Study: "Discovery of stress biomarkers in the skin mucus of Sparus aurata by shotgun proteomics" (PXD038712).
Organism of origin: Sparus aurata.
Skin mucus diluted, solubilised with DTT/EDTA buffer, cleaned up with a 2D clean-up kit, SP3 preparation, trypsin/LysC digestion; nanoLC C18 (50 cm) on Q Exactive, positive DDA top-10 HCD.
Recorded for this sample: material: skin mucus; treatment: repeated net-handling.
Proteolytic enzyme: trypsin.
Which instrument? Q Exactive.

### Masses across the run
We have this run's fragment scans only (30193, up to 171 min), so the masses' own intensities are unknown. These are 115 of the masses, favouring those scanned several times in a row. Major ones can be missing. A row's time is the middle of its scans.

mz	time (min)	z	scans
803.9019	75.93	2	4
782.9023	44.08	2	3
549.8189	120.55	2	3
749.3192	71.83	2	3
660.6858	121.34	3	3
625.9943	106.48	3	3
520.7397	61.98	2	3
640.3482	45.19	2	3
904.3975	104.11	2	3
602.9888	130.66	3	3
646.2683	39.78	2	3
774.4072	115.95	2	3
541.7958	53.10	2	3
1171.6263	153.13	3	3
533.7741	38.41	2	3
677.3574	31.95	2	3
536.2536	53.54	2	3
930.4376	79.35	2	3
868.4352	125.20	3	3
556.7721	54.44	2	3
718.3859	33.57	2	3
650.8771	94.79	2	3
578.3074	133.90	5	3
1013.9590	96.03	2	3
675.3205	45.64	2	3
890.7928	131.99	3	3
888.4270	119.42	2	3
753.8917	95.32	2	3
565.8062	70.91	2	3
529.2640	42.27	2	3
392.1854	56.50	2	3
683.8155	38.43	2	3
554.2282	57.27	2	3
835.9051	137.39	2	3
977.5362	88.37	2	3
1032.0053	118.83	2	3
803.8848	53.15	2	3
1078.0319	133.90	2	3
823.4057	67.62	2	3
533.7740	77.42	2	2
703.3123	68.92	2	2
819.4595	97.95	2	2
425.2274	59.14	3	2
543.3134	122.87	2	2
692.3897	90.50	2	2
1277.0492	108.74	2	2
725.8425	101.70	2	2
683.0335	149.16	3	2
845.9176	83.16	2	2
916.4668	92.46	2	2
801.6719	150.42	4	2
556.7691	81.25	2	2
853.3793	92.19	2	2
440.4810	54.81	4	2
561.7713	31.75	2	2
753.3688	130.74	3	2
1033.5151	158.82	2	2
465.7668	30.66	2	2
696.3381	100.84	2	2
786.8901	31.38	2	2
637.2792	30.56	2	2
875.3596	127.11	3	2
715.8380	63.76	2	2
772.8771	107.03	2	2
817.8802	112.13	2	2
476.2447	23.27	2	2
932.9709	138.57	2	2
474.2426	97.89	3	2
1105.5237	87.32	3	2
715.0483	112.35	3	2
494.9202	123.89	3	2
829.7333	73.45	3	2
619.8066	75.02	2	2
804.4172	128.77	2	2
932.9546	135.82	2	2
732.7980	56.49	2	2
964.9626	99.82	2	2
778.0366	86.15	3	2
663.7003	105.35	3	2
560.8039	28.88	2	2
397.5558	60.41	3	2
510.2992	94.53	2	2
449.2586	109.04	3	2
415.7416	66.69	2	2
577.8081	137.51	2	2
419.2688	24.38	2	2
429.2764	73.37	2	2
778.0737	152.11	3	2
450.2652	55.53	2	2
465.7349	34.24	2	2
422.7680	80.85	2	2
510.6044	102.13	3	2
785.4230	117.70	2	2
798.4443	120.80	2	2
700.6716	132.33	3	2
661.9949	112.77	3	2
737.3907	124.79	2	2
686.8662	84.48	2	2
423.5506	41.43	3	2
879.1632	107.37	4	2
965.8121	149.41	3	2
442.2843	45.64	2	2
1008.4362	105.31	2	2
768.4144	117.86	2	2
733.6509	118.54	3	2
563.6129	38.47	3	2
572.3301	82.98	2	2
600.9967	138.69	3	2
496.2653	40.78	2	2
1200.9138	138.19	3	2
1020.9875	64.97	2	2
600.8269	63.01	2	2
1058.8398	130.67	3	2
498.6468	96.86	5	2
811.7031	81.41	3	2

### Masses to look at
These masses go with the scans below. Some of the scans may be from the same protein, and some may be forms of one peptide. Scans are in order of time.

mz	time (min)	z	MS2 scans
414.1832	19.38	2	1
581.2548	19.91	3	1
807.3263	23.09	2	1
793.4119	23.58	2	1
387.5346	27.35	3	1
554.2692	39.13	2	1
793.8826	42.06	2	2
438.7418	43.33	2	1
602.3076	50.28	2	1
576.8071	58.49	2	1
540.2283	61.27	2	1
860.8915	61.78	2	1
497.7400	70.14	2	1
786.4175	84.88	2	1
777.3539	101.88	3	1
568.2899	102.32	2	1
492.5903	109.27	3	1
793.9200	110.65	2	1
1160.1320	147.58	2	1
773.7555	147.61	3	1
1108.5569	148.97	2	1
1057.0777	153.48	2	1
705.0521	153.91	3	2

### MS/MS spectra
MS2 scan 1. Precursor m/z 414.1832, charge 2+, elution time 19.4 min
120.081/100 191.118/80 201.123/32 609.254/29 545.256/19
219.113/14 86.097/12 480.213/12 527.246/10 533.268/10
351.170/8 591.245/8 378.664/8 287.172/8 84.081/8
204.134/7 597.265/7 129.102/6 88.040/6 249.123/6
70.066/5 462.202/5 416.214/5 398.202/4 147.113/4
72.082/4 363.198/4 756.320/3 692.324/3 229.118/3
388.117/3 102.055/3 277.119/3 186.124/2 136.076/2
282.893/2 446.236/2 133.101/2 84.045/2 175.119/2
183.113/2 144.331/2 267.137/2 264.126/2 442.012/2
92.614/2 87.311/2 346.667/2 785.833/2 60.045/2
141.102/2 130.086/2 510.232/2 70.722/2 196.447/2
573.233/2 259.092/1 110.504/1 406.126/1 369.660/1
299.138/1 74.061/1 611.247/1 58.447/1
Interpreted peaks: 147.113 is y1+ +K; 204.134 is y2+ +G; 351.170 is y3+ +M[Oxidation]; 480.213 is y4+ +E; 609.254 is y5+ +E; 756.320 is y6+ +F; 378.664 is y6++; 219.113 is b2+ +AF; 129.102 is y1-H2O+; 130.086 is y1-NH3+; 186.124 is y2-H2O+; 287.172 is y3-CH4SO+; 416.214 is y4-CH4SO+; 462.202 is y4-H2O+; 545.256 is y5-CH4SO+; 591.245 is y5-H2O+; 692.324 is y6-CH4SO+; 346.667 is y6-CH4SO++; 369.660 is y6-H2O++; 191.118 is a2+; 249.123 is FE-CO internal; 259.092 is EE internal; 277.119 is FE internal; 388.117 is EEM[Oxidation]-H2O internal; 406.126 is EEM[Oxidation] internal; 84.045 is immonium E-H2O; 84.081 is immonium K-NH3; 102.055 is immonium E; 120.081 is immonium F
Assignment: AFEEM[Oxidation]GK [0.99]
Protein: Heat shock protein 4b (HSPA4, A0A671WZR4)

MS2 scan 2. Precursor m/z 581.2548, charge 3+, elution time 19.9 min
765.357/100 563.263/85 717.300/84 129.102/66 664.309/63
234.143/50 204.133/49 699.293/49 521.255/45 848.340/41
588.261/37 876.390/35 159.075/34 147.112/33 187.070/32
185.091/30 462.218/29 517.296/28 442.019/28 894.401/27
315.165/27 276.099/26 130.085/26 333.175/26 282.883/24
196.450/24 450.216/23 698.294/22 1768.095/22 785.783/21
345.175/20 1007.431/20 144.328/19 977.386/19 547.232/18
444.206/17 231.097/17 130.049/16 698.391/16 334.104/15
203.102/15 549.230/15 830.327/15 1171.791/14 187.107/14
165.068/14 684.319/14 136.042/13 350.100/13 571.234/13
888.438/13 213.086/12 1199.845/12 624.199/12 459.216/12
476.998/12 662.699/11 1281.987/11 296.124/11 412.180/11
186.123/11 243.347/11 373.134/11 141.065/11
Interpreted peaks: 147.112 is y1+ +K; 204.133 is y2+ +G; 333.175 is y3+ +E; 462.218 is y4+ +E; 563.263 is y5+ +T; 664.309 is y6+ +T; 765.357 is y7+ +T; 894.401 is y8+ +E; 699.293 is y12++; 345.175 is b3+ +KSE; 459.216 is b4+ +N; 588.261 is b5+ +E; 717.300 is b6+ +E; 848.340 is b7+ +M; 977.386 is b8+ +E; 129.102 is y1-H2O+; 130.085 is y1-NH3+; 186.123 is y2-H2O+; 187.107 is y2-NH3+; 315.165 is y3-H2O+; 444.206 is y4-H2O+; 876.390 is y8-H2O+; 1007.431 is y9-H2O+; 571.234 is b5-NH3+; 830.327 is b7-H2O+; 159.075 is EG-CO internal; 185.091 is TT-H2O internal; 187.070 is EG internal; 203.102 is TT internal; 213.086 is ET-H2O internal; 231.097 is ET internal; 373.134 is ENE internal
Assignment: KSENEEMETTTEEGK [0.99]
Protein: Heat shock protein 4b (HSPA4, A0A671WZR4)

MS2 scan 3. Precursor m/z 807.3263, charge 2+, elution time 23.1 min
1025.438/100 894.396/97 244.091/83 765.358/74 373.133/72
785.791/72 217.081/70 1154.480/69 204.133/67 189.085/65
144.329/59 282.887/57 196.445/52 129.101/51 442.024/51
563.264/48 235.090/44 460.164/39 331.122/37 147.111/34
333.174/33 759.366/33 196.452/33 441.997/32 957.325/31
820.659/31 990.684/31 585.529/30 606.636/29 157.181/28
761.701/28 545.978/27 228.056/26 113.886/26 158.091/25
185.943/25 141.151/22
Against scan 2, the neutral mass is about 128.10 Da lighter. Shared peaks include that scan's y1+, y2+, y3+, y5+, y7+ and y8+. Moved by the same mass: scan 2's b5+ to 460.164 (b4+ here).
Interpreted peaks: 147.111 is y1+ +K; 204.133 is y2+ +G; 333.174 is y3+ +E; 563.264 is y5+ +TE; 765.358 is y7+ +TT; 894.396 is y8+ +E; 1025.438 is y9+ +M; 1154.480 is y10+ +E; 217.081 is b2+ +SE; 331.122 is b3+ +N; 460.164 is b4+ +E; 129.101 is y1-H2O+; 189.085 is a2+; 244.091 is EN internal; 373.133 is ENE internal
Assignment: SENEEMETTTEEGK [0.99]
Protein: Heat shock protein 4b (HSPA4, A0A671WZR4)

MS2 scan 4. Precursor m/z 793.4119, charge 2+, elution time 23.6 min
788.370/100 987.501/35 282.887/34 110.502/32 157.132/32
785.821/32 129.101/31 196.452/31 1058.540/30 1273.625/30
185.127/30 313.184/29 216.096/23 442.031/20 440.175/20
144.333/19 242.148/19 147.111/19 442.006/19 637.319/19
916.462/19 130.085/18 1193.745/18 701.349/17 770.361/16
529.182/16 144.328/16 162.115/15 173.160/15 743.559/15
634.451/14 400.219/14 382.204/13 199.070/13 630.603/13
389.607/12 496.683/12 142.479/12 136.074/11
Interpreted peaks: 147.111 is y1+ +K; 788.370 is y7+; 916.462 is y8+ +K; 987.501 is y9+ +A; 1058.540 is y10+ +A; 1273.625 is y12+ +SQ; 637.319 is y12++; 701.349 is y13++ +Q; 185.127 is b2+ +AL; 313.184 is b3+ +Q; 400.219 is b4+ +S; 129.101 is y1-H2O+; 130.085 is y1-NH3+; 770.361 is y7-H2O+; 382.204 is b4-H2O+; 157.132 is a2+; 216.096 is QS internal; 242.148 is LQ internal; 529.182 is PDDSN internal
Assignment: ALQSQAAKPDDSNLK [0.99]
Protein: Hook microtubule-tethering protein 1 (HOOK1, A0A671VY13)

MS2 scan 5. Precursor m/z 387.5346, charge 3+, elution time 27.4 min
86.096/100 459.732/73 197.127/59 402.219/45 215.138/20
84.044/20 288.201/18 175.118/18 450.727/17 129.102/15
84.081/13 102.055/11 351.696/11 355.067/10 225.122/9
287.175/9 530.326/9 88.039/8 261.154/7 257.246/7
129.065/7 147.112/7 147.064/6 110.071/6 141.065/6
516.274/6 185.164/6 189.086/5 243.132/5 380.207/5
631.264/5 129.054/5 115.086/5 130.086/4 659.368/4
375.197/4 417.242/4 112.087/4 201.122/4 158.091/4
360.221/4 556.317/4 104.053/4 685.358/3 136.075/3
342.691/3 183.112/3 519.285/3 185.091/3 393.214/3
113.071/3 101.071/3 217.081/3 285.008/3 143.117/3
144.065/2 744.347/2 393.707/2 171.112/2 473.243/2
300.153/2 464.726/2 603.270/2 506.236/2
Interpreted peaks: 175.118 is y1+ +R; 288.201 is y2+ +L; 417.242 is y3+ +E; 287.175 is y4++ +R; 351.696 is y5++ +E; 402.219 is y6++ +T; 459.732 is y7++ +D; 516.274 is y8++ +L; 243.132 is b2+ +EL; 744.347 is b6+; 158.091 is y1-NH3+; 556.317 is y4-NH3+; 685.358 is y5-NH3+; 342.691 is y5-H2O++; 393.214 is y6-H2O++; 393.707 is y6-NH3++; 450.727 is y7-H2O++; 225.122 is b2-H2O+; 102.055 is a1+; 215.138 is a2+; 189.086 is DT-CO internal; 217.081 is DT internal; 84.044 is immonium E-H2O; 86.096 is immonium L/I; 88.039 is immonium D; 112.087 is immonium R-NH3
Assignment: ELDTERELR [0.99]
Protein: Tropomyosin 4b (tpm4b, A0A671YX44)

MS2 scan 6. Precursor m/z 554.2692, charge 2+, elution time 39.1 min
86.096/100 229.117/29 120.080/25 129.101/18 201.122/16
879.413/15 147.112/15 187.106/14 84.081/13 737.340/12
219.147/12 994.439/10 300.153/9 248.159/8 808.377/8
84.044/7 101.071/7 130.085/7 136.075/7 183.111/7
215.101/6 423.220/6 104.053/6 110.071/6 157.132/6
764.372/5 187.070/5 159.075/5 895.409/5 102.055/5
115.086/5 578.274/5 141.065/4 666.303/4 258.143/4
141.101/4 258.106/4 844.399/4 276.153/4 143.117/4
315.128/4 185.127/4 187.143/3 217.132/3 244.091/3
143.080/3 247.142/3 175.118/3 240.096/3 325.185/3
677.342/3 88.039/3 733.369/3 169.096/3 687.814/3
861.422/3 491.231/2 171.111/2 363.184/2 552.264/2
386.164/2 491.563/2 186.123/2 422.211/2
Interpreted peaks: 147.112 is y1+ +K; 276.153 is y2+ +E; 423.220 is y3+ +F; 552.264 is y4+ +E; 666.303 is y5+ +N; 737.340 is y6+ +A; 808.377 is y7+ +A; 879.413 is y8+ +A; 994.439 is y9+ +D; 229.117 is b2+ +ID; 300.153 is b3+ +A; 129.101 is y1-H2O+; 130.085 is y1-NH3+; 258.143 is y2-H2O+; 201.122 is a2+; 115.086 is AA-CO internal; 143.080 is AA internal; 159.075 is DA-CO internal; 187.070 is DA internal; 244.091 is NE internal; 258.106 is DAA internal; 315.128 is ANE internal; 386.164 is AANE internal; 84.044 is immonium E-H2O; 84.081 is immonium K-NH3; 86.096 is immonium L/I; 88.039 is immonium D; 102.055 is immonium E; 120.080 is immonium F
Assignment: IDAAANEFEK [0.99]
Protein: Protein transport protein Sec31A (SEC31A, A0A671WPR0)
Likely also present: DVMSVSSAADK, charge 2, m/z 555.26; its peaks: 215.101 is b2+; 578.274 is y6+; 677.342 is y7+; 764.372 is y8+; 895.409 is y9+

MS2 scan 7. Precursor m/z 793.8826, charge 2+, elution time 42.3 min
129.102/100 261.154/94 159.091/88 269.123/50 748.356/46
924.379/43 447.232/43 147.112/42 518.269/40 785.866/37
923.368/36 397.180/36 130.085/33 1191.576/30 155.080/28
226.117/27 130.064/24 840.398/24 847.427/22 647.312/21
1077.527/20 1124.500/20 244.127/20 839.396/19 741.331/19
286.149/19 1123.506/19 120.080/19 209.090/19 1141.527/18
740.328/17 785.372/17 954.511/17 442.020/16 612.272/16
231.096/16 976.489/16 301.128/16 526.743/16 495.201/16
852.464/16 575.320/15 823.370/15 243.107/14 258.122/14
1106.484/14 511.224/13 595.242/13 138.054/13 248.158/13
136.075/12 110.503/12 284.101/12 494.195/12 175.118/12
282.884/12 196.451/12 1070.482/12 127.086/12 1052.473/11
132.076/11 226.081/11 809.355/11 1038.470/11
Interpreted peaks: nothing assigned
Assignment: none found

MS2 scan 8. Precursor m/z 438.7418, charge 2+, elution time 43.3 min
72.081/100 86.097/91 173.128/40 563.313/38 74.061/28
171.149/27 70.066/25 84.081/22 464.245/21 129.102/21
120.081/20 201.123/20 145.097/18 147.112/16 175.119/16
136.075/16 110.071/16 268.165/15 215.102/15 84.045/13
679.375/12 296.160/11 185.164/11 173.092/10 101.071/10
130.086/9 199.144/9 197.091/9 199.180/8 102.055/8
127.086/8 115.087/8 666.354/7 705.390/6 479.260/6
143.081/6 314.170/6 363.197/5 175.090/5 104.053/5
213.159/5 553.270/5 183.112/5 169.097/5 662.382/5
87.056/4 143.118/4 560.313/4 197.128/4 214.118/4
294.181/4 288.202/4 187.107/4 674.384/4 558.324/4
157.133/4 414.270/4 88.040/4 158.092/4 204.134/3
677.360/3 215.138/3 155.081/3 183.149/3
Interpreted peaks: 175.119 is y1+ +R; 363.197 is y3+ +ST; 464.245 is y4+ +T; 563.313 is y5+ +V; 662.382 is y6+ +V; 215.102 is b2+ +[Acetyl]-AT; 314.170 is b3+ +V; 158.092 is y1-NH3+; 197.091 is b2-H2O+; 296.160 is b3-H2O+; 187.107 is a2+; 72.081 is immonium V; 74.061 is immonium T
Assignment: [Acetyl]-ATVVTSTR [0.99]
Protein: calcium/calmodulin-dependent protein kinase (camk2g2, A0A671XRV2)

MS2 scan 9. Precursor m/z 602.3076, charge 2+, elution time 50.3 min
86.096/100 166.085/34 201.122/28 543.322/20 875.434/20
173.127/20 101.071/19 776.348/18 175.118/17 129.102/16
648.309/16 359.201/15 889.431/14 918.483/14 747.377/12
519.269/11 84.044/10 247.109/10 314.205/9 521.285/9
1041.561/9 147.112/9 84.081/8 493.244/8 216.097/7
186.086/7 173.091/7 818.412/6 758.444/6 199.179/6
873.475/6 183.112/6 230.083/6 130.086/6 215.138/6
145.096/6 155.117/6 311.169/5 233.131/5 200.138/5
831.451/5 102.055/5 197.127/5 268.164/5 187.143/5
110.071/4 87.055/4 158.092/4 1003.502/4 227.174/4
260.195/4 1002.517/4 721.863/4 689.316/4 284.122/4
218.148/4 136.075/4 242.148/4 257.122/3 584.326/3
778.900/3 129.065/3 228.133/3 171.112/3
Interpreted peaks: 175.118 is y1+ +R; 519.269 is y4+ +ALC[Carbamidomethyl]; 648.309 is y5+ +E; 747.377 is y6+ +V; 818.412 is y7+ +A; 875.434 is y8+ +G; 201.122 is b2+ +LS; 158.092 is y1-NH3+; 493.244 is y9-H2O++; 183.112 is b2-H2O+; 311.169 is b3-H2O+; 173.127 is a2+; 129.065 is GA internal; 171.112 is AV internal; 186.086 is QG internal; 216.097 is SQ internal; 228.133 is GAV internal; 257.122 is QGA internal; 84.044 is immonium E-H2O; 86.096 is immonium L/I; 101.071 is immonium Q; 102.055 is immonium E
Assignment: LSQGAVEALC[Carbamidomethyl]R [0.90]
Protein: Replication protein A subunit (RPA1, A0A671U3L2)

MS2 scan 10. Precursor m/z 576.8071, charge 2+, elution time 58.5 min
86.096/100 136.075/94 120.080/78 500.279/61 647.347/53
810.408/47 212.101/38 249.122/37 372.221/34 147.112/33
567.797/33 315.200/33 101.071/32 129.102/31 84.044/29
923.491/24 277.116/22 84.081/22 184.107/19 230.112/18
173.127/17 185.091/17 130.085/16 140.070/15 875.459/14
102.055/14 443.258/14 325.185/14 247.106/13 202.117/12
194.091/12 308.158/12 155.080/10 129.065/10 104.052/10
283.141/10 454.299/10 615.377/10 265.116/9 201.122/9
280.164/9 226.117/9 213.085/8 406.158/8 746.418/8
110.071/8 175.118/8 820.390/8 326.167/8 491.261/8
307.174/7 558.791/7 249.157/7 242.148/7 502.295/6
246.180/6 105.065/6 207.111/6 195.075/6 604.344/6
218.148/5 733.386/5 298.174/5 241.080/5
Interpreted peaks: 147.112 is y1+ +K; 218.148 is y2+ +A; 315.200 is y3+ +P; 372.221 is y4+ +G; 443.258 is y5+ +A; 500.279 is y6+ +G; 647.347 is y7+ +F; 810.408 is y8+ +Y; 923.491 is y9+ +I; 230.112 is b2+ +QT; 129.102 is y1-H2O+; 130.085 is y1-NH3+; 201.122 is y2-NH3+; 298.174 is y3-NH3+; 212.101 is b2-H2O+; 213.085 is b2-NH3+; 325.185 is b3-H2O+; 326.167 is b3-NH3+; 820.390 is b8-H2O+; 101.071 is a1+; 202.117 is a2+; 567.797 is prec-H2O++; 129.065 is GA internal; 155.080 is GP internal; 226.117 is AGP internal; 84.044 is immonium Q-NH3; 84.081 is immonium K-NH3; 86.096 is immonium L/I; 120.080 is immonium F; 136.075 is immonium Y
Assignment: QTIYFGAGPAK [0.99]
Protein: Phosphoserine aminotransferase (PSAT1, A0A671XPG8)

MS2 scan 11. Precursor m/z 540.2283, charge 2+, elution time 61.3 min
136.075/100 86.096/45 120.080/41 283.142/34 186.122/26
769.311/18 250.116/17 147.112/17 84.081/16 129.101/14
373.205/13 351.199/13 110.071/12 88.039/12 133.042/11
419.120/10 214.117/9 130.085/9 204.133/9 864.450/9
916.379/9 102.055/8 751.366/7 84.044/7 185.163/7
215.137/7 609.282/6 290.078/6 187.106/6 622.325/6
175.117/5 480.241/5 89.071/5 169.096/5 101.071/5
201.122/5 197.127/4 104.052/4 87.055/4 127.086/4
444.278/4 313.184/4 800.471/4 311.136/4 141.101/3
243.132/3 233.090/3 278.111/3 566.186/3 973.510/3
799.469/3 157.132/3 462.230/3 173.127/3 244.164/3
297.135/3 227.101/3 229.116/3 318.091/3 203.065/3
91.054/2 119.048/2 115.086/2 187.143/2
Interpreted peaks: 147.112 is y1+ +K; 204.133 is y2+ +G; 351.199 is y3+ +F; 480.241 is y4+ +E; 609.282 is y5+ +E; 769.311 is y6+ +C[Carbamidomethyl]; 916.379 is y7+ +F; 311.136 is b2+ +YF; 129.101 is y1-H2O+; 130.085 is y1-NH3+; 186.122 is y2-H2O+; 187.106 is y2-NH3+; 462.230 is y4-H2O+; 283.142 is a2+; 290.078 is C[Carbamidomethyl]E internal; 419.120 is C[Carbamidomethyl]EE internal; 566.186 is FC[Carbamidomethyl]EE internal; 84.044 is immonium E-H2O; 84.081 is immonium K-NH3; 102.055 is immonium E; 120.080 is immonium F; 133.042 is immonium C(cam); 136.075 is immonium Y
Assignment: YFC[Carbamidomethyl]EEFGK [0.99]
Protein: Heat shock protein 4b (HSPA4, A0A671WZR4)

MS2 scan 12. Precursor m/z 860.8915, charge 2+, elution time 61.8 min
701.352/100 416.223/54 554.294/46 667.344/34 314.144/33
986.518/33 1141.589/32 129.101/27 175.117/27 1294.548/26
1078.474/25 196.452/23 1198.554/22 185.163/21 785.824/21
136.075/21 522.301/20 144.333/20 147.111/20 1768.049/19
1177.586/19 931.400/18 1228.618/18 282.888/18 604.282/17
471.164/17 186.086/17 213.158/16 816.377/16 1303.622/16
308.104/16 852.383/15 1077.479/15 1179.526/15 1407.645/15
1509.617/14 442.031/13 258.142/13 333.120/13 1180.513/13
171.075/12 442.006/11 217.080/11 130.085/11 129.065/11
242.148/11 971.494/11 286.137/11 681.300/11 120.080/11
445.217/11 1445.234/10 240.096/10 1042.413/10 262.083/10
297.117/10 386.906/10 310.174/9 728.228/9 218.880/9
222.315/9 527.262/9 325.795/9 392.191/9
Interpreted peaks: 175.117 is y1+ +R; 416.223 is y4+ +PSG; 701.352 is y7+ +PST; 816.377 is y8+ +D; 931.400 is y9+ +D; 1078.474 is y10+ +F; 1179.526 is y11+ +T; 1294.548 is y12+ +D; 1407.645 is y13+ +L; 186.086 is b2+ +AN; 314.144 is b3+ +Q; 297.117 is b3-NH3+; 852.383 is prec-NH3++; 286.137 is PST internal; 120.080 is immonium F
Assignment: ANQLDTFDDPSTPSGR [0.99]
Protein: Hook microtubule-tethering protein 1 (HOOK1, A0A671VY13)

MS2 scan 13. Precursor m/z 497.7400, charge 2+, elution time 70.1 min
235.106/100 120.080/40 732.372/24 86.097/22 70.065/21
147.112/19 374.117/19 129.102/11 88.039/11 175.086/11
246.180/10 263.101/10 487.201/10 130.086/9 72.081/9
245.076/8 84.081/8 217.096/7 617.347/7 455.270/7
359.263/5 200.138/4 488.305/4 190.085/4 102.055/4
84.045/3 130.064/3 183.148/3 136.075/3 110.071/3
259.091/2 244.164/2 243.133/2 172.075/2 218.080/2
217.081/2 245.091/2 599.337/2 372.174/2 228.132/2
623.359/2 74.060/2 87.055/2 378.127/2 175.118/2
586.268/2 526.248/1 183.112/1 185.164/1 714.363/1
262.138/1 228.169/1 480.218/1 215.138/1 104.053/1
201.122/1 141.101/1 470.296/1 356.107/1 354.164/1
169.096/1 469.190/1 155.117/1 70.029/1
Interpreted peaks: 147.112 is y1+ +K; 246.180 is y2+ +V; 359.263 is y3+ +L; 488.305 is y4+ +E; 617.347 is y5+ +E; 732.372 is y6+ +D; 263.101 is b2+ +DF; 378.127 is b3+ +D; 129.102 is y1-H2O+; 130.086 is y1-NH3+; 228.169 is y2-H2O+; 470.296 is y4-H2O+; 599.337 is y5-H2O+; 714.363 is y6-H2O+; 245.091 is b2-H2O+; 88.039 is a1+; 235.106 is a2+; 215.138 is EL-CO internal; 217.081 is DE-CO internal; 243.133 is EL internal; 245.076 is DE internal; 259.091 is EE internal; 354.164 is EEL-H2O internal; 356.107 is DEE-H2O internal; 372.174 is EEL internal; 374.117 is DEE internal; 487.201 is DEEL internal; 72.081 is immonium V; 84.045 is immonium E-H2O; 84.081 is immonium K-NH3; 86.097 is immonium L/I; 102.055 is immonium E; 120.080 is immonium F
Assignment: DFDEELVK [0.99]
Protein: Heat shock protein 4b (HSPA4, A0A671WZR4)

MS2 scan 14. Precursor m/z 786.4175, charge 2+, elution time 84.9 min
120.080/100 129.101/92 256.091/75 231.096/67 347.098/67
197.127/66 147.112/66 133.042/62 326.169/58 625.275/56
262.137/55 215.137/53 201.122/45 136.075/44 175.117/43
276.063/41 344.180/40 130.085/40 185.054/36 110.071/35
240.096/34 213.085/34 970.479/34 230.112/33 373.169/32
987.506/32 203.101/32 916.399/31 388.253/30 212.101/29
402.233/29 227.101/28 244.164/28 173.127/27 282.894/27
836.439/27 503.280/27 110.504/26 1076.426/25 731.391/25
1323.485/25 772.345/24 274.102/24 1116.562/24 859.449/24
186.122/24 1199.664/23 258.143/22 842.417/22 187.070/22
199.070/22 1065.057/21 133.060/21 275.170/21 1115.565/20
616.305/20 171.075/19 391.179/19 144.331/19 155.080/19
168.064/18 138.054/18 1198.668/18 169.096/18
Interpreted peaks: 147.112 is y1+ +K; 275.170 is y2+ +Q; 388.253 is y3+ +L; 503.280 is y4+ +D; 731.391 is y6+ +VE; 859.449 is y7+ +Q; 987.506 is y8+ +Q; 1115.565 is y9+ +Q; 215.137 is b2+ +IT; 344.180 is b3+ +E; 129.101 is y1-H2O+; 130.085 is y1-NH3+; 258.143 is y2-NH3+; 842.417 is y7-NH3+; 970.479 is y8-NH3+; 197.127 is b2-H2O+; 326.169 is b3-H2O+; 1116.562 is y9+ M+1
Assignment: ITELQQQVEDLQK [0.99]
Protein: Hook microtubule-tethering protein 1 (HOOK1, A0A671VY13)
Likely also present: DC[Carbamidomethyl]AVDGEC[Carbamidomethyl]ESC[Carbamidomethyl]C[Carbamidomethyl]GSFSFEDK, charge 3, m/z 786.95; its peaks: 262.137 is y2+; 276.063 is b2+; 347.098 is b3+; 391.179 is y3+; 772.345 is y6+; 916.399 is y8+; 1076.426 is y9+; 1323.485 is y11+

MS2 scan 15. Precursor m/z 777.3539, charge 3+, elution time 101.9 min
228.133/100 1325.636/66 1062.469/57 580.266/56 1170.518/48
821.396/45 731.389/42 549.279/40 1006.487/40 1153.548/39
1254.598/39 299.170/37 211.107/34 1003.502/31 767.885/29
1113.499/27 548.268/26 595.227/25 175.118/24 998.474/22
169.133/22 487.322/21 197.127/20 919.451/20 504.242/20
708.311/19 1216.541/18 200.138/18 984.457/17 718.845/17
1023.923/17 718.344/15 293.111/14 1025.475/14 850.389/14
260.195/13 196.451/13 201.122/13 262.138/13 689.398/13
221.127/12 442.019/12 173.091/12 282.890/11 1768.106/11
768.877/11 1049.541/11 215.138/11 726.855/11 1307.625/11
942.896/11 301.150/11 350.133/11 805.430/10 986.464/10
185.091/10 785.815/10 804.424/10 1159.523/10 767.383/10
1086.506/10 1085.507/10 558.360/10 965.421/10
Interpreted peaks: 262.138 is y2+ +DK; 731.389 is y7+; 1023.923 is y19++
Assignment: LGIYGDM[Oxidation]GTHTC[Carbamidomethyl]GGYPGTTLDK [0.60]
Protein: Alpha-galactosidase (NAGA, A0A671WXG3), if the peptide is right

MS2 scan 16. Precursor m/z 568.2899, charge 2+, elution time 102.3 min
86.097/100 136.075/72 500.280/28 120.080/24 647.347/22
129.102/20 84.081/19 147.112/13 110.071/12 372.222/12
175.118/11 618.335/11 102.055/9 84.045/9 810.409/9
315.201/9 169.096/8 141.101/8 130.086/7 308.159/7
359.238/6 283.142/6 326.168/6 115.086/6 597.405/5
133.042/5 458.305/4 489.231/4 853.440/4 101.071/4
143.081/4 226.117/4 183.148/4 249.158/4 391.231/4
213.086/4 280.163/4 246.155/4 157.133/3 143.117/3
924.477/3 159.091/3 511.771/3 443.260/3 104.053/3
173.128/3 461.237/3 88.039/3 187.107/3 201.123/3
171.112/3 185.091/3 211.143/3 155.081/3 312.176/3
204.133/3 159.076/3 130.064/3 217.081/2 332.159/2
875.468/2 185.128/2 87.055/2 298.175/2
Against scan 10, the neutral mass is about 17.03 Da lighter. The peaks in common include that scan's y1+, y3+, y4+, y5+, y6+, y7+ and y8+.
Interpreted peaks: 147.112 is y1+ +K; 315.201 is y3+ +PA; 372.222 is y4+ +G; 443.260 is y5+ +A; 500.280 is y6+ +G; 647.347 is y7+ +F; 810.409 is y8+ +Y; 213.086 is b2+ +[Gln->pyro-Glu]-QT; 326.168 is b3+ +I; 489.231 is b4+ +Y; 129.102 is y1-H2O+; 130.086 is y1-NH3+; 201.123 is y2-NH3+; 308.159 is b3-H2O+; 84.045 is a1+; 185.091 is a2+; 298.175 is a3+; 461.237 is a4+; 141.101 is PA-CO internal; 155.081 is GP internal; 169.096 is PA internal; 226.117 is AGP internal; 84.081 is immonium K-NH3; 86.097 is immonium L/I; 101.071 is immonium Q; 120.080 is immonium F; 136.075 is immonium Y
Assignment: [Gln->pyro-Glu]-QTIYFGAGPAK [0.90]
Protein: Phosphoserine aminotransferase (PSAT1, A0A671XPG8)

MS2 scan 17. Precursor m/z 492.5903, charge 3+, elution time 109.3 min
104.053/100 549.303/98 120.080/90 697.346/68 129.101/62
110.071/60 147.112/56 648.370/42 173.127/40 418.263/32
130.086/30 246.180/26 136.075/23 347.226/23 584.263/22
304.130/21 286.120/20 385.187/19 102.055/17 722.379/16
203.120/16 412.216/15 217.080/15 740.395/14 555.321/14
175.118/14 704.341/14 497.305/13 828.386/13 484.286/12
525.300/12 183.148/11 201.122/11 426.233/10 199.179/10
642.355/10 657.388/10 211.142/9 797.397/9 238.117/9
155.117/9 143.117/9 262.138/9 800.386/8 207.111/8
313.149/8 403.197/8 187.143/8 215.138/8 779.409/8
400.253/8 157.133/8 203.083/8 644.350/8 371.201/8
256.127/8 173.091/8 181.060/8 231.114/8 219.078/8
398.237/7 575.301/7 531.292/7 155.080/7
Interpreted peaks: 147.112 is y1+ +K; 246.180 is y2+ +V; 347.226 is y3+ +T; 418.263 is y4+ +A; 549.303 is y5+ +M; 648.370 is y6+ +V; 779.409 is y7+ +M; 211.142 is b2+ +LP; 426.233 is b5+ +SAG; 525.300 is b6+ +V; 697.346 is b8+ +GD; 828.386 is b9+ +M; 129.101 is y1-H2O+; 130.086 is y1-NH3+; 400.253 is y4-H2O+; 201.122 is y4-NH3++; 531.292 is y5-H2O+; 183.148 is a2+; 398.237 is a5+; 497.305 is a6+; 800.386 is a9+; 155.080 is AT-H2O internal; 173.091 is AT internal; 203.083 is MA internal; 203.120 is MV-CO internal; 231.114 is MV internal; 238.117 is PSA-H2O internal; 256.127 is PSA internal; 286.120 is MAT-H2O internal; 304.130 is MAT internal; 313.149 is PSAG internal; 403.197 is VMAT internal; 412.216 is PSAGV internal; 104.053 is immonium M
Assignment: LPSAGVGDMVMATVK [0.99]
Protein: Large ribosomal subunit protein uL14 (RPL23, A0A671UMH9)

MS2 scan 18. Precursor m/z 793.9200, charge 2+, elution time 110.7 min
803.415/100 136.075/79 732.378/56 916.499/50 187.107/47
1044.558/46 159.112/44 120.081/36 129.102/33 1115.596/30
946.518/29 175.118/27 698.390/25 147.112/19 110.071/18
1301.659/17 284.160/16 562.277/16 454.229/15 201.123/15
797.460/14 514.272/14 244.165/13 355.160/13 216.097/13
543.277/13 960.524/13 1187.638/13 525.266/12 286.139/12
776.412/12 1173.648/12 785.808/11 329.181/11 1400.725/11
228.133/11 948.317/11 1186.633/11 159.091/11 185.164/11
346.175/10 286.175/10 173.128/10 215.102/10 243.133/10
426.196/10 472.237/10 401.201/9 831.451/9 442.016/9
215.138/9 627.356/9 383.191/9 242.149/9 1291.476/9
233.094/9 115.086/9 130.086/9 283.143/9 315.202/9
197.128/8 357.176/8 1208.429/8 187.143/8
Interpreted peaks: 175.118 is y1+ +R; 562.277 is y4+ +NC[Carbamidomethyl]L; 732.378 is y6+ +GL; 803.415 is y7+ +A; 916.499 is y8+ +I; 1044.558 is y9+ +Q; 1115.596 is y10+ +A; 1186.633 is y11+ +A; 1301.659 is y12+ +D; 1400.725 is y13+ +V; 187.107 is b2+ +SV; 286.175 is b3+ +V; 401.201 is b4+ +D; 472.237 is b5+ +A; 543.277 is b6+ +A; 514.272 is y9-NH3++; 383.191 is b4-H2O+; 454.229 is b5-H2O+; 525.266 is b6-H2O+; 159.112 is a2+; 215.102 is VD internal; 228.133 is LN internal; 242.149 is QI internal; 286.139 is VDA internal; 357.176 is VDAA internal; 1187.638 is y11+ M+1
Assignment: SVVDAAQIAGLNC[Carbamidomethyl]LR [0.99]
Protein: Heat shock protein 4b (HSPA4, A0A671WZR4)
Likely also present: SSTC[Carbamidomethyl]MEHDPYTLYVALNPQR, charge 3, m/z 794.70; its peaks: 627.356 is y5+; 698.390 is y6+; 797.460 is y7+; 948.317 is b8+; 960.524 is y8+; 1208.429 is b10+

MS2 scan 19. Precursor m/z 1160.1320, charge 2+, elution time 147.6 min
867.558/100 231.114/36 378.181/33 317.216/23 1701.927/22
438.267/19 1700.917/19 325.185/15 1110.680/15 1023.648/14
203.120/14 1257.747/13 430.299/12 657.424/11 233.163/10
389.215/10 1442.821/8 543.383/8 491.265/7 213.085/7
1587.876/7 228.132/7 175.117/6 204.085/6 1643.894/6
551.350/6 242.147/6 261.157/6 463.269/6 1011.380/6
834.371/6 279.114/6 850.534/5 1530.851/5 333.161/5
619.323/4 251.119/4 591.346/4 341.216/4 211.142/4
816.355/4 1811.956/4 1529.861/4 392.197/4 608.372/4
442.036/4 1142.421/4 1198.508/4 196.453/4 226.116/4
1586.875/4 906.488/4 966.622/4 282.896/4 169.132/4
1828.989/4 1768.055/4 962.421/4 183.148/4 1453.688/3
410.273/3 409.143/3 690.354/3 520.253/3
Interpreted peaks: 317.216 is y3+ +GLK; 430.299 is y4+ +I; 543.383 is y5+ +L; 657.424 is y6+ +N; 867.558 is y8+ +PL; 966.622 is y9+ +V; 1023.648 is y10+ +G; 1110.680 is y11+ +S; 1257.747 is y12+ +F; 1442.821 is y14+ +GQ; 1529.861 is y15+ +S; 1586.875 is y16+ +G; 1643.894 is y17+ +G; 1700.917 is y18+ +G; 1828.989 is y19+ +Q; 231.114 is b2+ +VM; 378.181 is b3+ +F; 491.265 is b4+ +L; 619.323 is b5+ +Q; 850.534 is y8-NH3+; 1811.956 is y19-NH3+; 203.120 is a2+; 463.269 is a4+; 183.148 is PL-CO internal; 211.142 is PL internal; 228.132 is LN internal; 233.163 is FL-CO internal; 242.147 is LQ internal; 251.119 is MF-CO internal; 261.157 is FL internal; 279.114 is MF internal; 325.185 is PLN internal; 341.216 is LNL internal; 389.215 is FLQ internal; 392.197 is MFL internal; 438.267 is PLNL internal; 520.253 is MFLQ internal; 551.350 is PLNLI internal; 608.372 is PLNLIG internal; 1587.876 is y16+ M+1; 1701.927 is y18+ M+1
Assignment: VMFLQGGGSGQFSGVPLNLIGLK [0.99]
Protein: Phosphoserine aminotransferase (PSAT1, A0A671XPG8)

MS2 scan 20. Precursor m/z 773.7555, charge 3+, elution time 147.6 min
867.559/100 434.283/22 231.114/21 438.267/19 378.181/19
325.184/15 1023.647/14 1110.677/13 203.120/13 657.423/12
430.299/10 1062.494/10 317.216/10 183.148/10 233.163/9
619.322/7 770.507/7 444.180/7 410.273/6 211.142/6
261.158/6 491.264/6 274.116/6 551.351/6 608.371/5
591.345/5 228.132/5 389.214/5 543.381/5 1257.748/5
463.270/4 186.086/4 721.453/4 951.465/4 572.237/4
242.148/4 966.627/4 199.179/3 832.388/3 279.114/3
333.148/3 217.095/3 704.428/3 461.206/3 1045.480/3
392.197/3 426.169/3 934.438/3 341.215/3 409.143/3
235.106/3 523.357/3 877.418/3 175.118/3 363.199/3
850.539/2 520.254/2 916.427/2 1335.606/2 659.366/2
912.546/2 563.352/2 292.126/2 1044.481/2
Same neutral mass as scan 19, at another charge and at about the same time. Shared peaks include scan 19's y4+, y5+, y6+, y8+, y9+, y10+, y11+ and y12+.
Interpreted peaks: 317.216 is y3+ +GLK; 430.299 is y4+ +I; 543.381 is y5+ +L; 657.423 is y6+ +N; 770.507 is y7+ +L; 867.559 is y8+ +P; 434.283 is y8++; 966.627 is y9+ +V; 1023.647 is y10+ +G; 1110.677 is y11+ +S; 1257.748 is y12+ +F; 231.114 is b2+ +VM; 378.181 is b3+ +F; 491.264 is b4+ +L; 619.322 is b5+ +Q; 877.418 is b9+; 934.438 is b10+ +G; 1062.494 is b11+ +Q; 850.539 is y8-NH3+; 916.427 is b10-H2O+; 1044.481 is b11-H2O+; 1335.606 is b14-H2O+; 203.120 is a2+; 463.270 is a4+; 183.148 is PL-CO internal; 186.086 is QG internal; 211.142 is PL internal; 217.095 is FS-H2O internal; 228.132 is LN internal; 233.163 is FL-CO internal; 235.106 is FS internal; 242.148 is LQ internal; 261.158 is FL internal; 274.116 is FSG-H2O internal; 279.114 is MF internal; 292.126 is FSG internal; 325.184 is PLN internal; 341.215 is LNL internal; 389.214 is FLQ internal; 392.197 is MFL internal; 438.267 is PLNL internal; 520.254 is MFLQ internal; 551.351 is PLNLI internal; 608.371 is PLNLIG internal
Assignment: VMFLQGGGSGQFSGVPLNLIGLK [0.99]
Protein: Phosphoserine aminotransferase (PSAT1, A0A671XPG8)

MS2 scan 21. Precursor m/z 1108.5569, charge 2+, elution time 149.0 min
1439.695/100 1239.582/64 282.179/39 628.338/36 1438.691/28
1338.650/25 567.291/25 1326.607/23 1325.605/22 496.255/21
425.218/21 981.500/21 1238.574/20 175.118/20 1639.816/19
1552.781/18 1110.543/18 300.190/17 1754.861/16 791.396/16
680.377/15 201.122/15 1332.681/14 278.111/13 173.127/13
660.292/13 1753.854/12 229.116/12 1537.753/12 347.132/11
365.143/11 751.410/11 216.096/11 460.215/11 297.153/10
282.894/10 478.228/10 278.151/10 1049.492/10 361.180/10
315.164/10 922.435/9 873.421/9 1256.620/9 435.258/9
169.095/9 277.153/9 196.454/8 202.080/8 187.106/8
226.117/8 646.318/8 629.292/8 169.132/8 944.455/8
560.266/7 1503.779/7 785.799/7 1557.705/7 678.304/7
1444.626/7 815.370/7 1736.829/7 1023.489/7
Interpreted peaks: 278.151 is y2+ +MK; 425.218 is y3+ +F; 496.255 is y4+ +A; 567.291 is y5+ +A; 680.377 is y6+ +L; 751.410 is y7+ +A; 981.500 is y9+ +TE; 1110.543 is y10+ +E; 1239.582 is y11+ +E; 1338.650 is y12+ +V; 1439.695 is y13+ +T; 1552.781 is y14+ +I; 1639.816 is y15+ +S; 1753.854 is y16+ +N; 187.106 is b2+ +VS; 300.190 is b3+ +L; 1736.829 is y16-NH3+; 169.095 is b2-H2O+; 282.179 is b3-H2O+; 560.266 is b5-NH3+; 646.318 is b6-H2O+; 173.127 is SL-CO internal; 201.122 is SL internal; 202.080 is NS internal; 229.116 is VE internal; 277.153 is LY internal; 278.111 is YN internal; 297.153 is NSI-H2O internal; 315.164 is NSI internal; 347.132 is YNS-H2O internal; 365.143 is YNS internal; 478.228 is SLYN internal; 1754.861 is y16+ M+1
Assignment: VSLYNSITVEETEALAAFMK [0.99]
Protein: Phosphoserine aminotransferase (PSAT1, A0A671XPG8)

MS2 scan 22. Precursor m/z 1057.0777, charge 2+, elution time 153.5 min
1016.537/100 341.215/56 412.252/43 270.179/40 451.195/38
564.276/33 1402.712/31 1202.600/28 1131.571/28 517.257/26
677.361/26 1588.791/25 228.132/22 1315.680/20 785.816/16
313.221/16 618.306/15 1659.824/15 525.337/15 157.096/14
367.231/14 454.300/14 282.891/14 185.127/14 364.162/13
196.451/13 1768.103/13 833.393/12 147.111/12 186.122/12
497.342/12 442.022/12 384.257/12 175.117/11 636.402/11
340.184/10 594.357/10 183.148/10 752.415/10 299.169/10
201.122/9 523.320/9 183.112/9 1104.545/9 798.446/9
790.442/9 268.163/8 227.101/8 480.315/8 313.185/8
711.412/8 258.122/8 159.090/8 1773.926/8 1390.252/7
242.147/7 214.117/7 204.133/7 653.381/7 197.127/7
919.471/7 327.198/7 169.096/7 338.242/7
Interpreted peaks: 147.111 is y1+ +K; 204.133 is y2+ +G; 364.162 is y3+ +C[Carbamidomethyl]; 451.195 is y4+ +S; 564.276 is y5+ +L; 677.361 is y6+ +L; 790.442 is y7+ +L; 1016.537 is y9+ +PE; 1131.571 is y10+ +D; 1202.600 is y11+ +A; 1315.680 is y12+ +L; 1402.712 is y13+ +S; 1588.791 is y14+ +W; 1659.824 is y15+ +A; 157.096 is b2+ +GV; 270.179 is b3+ +L; 341.215 is b4+ +A; 454.300 is b5+ +I; 525.337 is b6+ +A; 711.412 is b7+ +W; 798.446 is b8+ +S; 186.122 is y2-H2O+; 313.221 is a4+; 497.342 is a6+; 183.112 is SL-H2O internal; 185.127 is LA internal; 201.122 is SL internal; 227.101 is PE internal; 258.122 is AW internal; 340.184 is PEL internal; 653.381 is PELLLS internal; 159.090 is immonium W
Assignment: GVLAIAWSLADPELLLSC[Carbamidomethyl]GK [0.90]
Protein: Protein transport protein Sec31A (SEC31A, A0A671WPR0)

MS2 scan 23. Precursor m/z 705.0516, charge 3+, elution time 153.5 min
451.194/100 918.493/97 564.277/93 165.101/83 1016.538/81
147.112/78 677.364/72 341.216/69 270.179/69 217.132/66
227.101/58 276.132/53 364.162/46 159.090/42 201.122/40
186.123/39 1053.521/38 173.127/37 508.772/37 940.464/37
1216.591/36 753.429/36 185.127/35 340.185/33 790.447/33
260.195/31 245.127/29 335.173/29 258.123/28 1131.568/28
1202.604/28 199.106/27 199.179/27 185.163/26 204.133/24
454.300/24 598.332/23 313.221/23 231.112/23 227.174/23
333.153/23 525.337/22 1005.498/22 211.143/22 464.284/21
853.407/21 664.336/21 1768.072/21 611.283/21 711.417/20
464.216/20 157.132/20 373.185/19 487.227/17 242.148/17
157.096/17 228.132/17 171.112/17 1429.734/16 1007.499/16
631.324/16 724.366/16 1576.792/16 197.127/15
Same neutral mass as scan 22, in a different charge state and at about the same time. Shared peaks include that scan's y3+, y4+, y5+, y6+, y7+, y9+, y10+ and y11+.
Interpreted peaks: 147.112 is y1+ +K; 204.133 is y2+ +G; 364.162 is y3+ +C[Carbamidomethyl]; 451.194 is y4+ +S; 564.277 is y5+ +L; 677.364 is y6+ +L; 790.447 is y7+ +L; 1016.538 is y9+ +PE; 508.772 is y9++; 1131.568 is y10+ +D; 1202.604 is y11+ +A; 157.096 is b2+ +GV; 270.179 is b3+ +L; 341.216 is b4+ +A; 454.300 is b5+ +I; 525.337 is b6+ +A; 711.417 is b7+ +W; 186.123 is y2-H2O+; 313.221 is a4+; 340.185 is PEL internal; 159.090 is immonium W
Assignment: GVLAIAWSLADPELLLSC[Carbamidomethyl]GK [0.99]
Protein: Protein transport protein Sec31A (SEC31A, A0A671WPR0)

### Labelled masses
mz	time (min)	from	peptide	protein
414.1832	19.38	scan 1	AFEEM[Oxidation]GK	HSPA4
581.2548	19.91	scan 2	KSENEEMETTTEEGK	HSPA4
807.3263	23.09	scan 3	SENEEMETTTEEGK	HSPA4
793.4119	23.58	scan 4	ALQSQAAKPDDSNLK	HOOK1
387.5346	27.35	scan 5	ELDTERELR	tpm4b
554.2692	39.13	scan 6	IDAAANEFEK	SEC31A
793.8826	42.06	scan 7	unknown	-
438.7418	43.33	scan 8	[Acetyl]-ATVVTSTR	camk2g2
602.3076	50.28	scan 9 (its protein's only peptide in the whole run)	LSQGAVEALC[Carbamidomethyl]R	RPA1 (rests on one peptide)
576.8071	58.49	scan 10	QTIYFGAGPAK	PSAT1
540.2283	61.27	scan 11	YFC[Carbamidomethyl]EEFGK	HSPA4
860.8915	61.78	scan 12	ANQLDTFDDPSTPSGR	HOOK1
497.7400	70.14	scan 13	DFDEELVK	HSPA4
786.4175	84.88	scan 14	ITELQQQVEDLQK	HOOK1
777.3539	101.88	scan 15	LGIYGDM[Oxidation]GTHTC[Carbamidomethyl]GGYPGTTLDK (uncertain)	NAGA, if the peptide is right
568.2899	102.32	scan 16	[Gln->pyro-Glu]-QTIYFGAGPAK	PSAT1
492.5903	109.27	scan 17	LPSAGVGDMVMATVK	RPL23
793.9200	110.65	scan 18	SVVDAAQIAGLNC[Carbamidomethyl]LR	HSPA4
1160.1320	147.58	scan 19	VMFLQGGGSGQFSGVPLNLIGLK	PSAT1
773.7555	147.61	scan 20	VMFLQGGGSGQFSGVPLNLIGLK	PSAT1
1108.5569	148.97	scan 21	VSLYNSITVEETEALAAFMK	PSAT1
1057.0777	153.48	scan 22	GVLAIAWSLADPELLLSC[Carbamidomethyl]GK	SEC31A
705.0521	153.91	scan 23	GVLAIAWSLADPELLLSC[Carbamidomethyl]GK	SEC31A

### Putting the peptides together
- Scans 1, 2, 3, 11, 13 and 18: 6 peptides of Heat shock protein 4b (HSPA4, A0A671WZR4). These scans cover residues 155-169, 235-250, 550-564 and 706-712 of its 849 residues.
- Scans 4, 12 and 14: 3 peptides of Hook microtubule-tethering protein 1 (HOOK1, A0A671VY13). These scans cover residues 233-248 and 522-549 of its 726 residues.
- Scans 6, 22 and 23: 2 peptides of Protein transport protein Sec31A (SEC31A, A0A671WPR0). These scans cover residues 262-281 and 457-466 of its 1463 residues.
- Scans 10, 16, 19, 20 and 21: 3 peptides of Phosphoserine aminotransferase (PSAT1, A0A671XPG8). These scans cover residues 5-15, 71-93 and 342-361 of its 368 residues.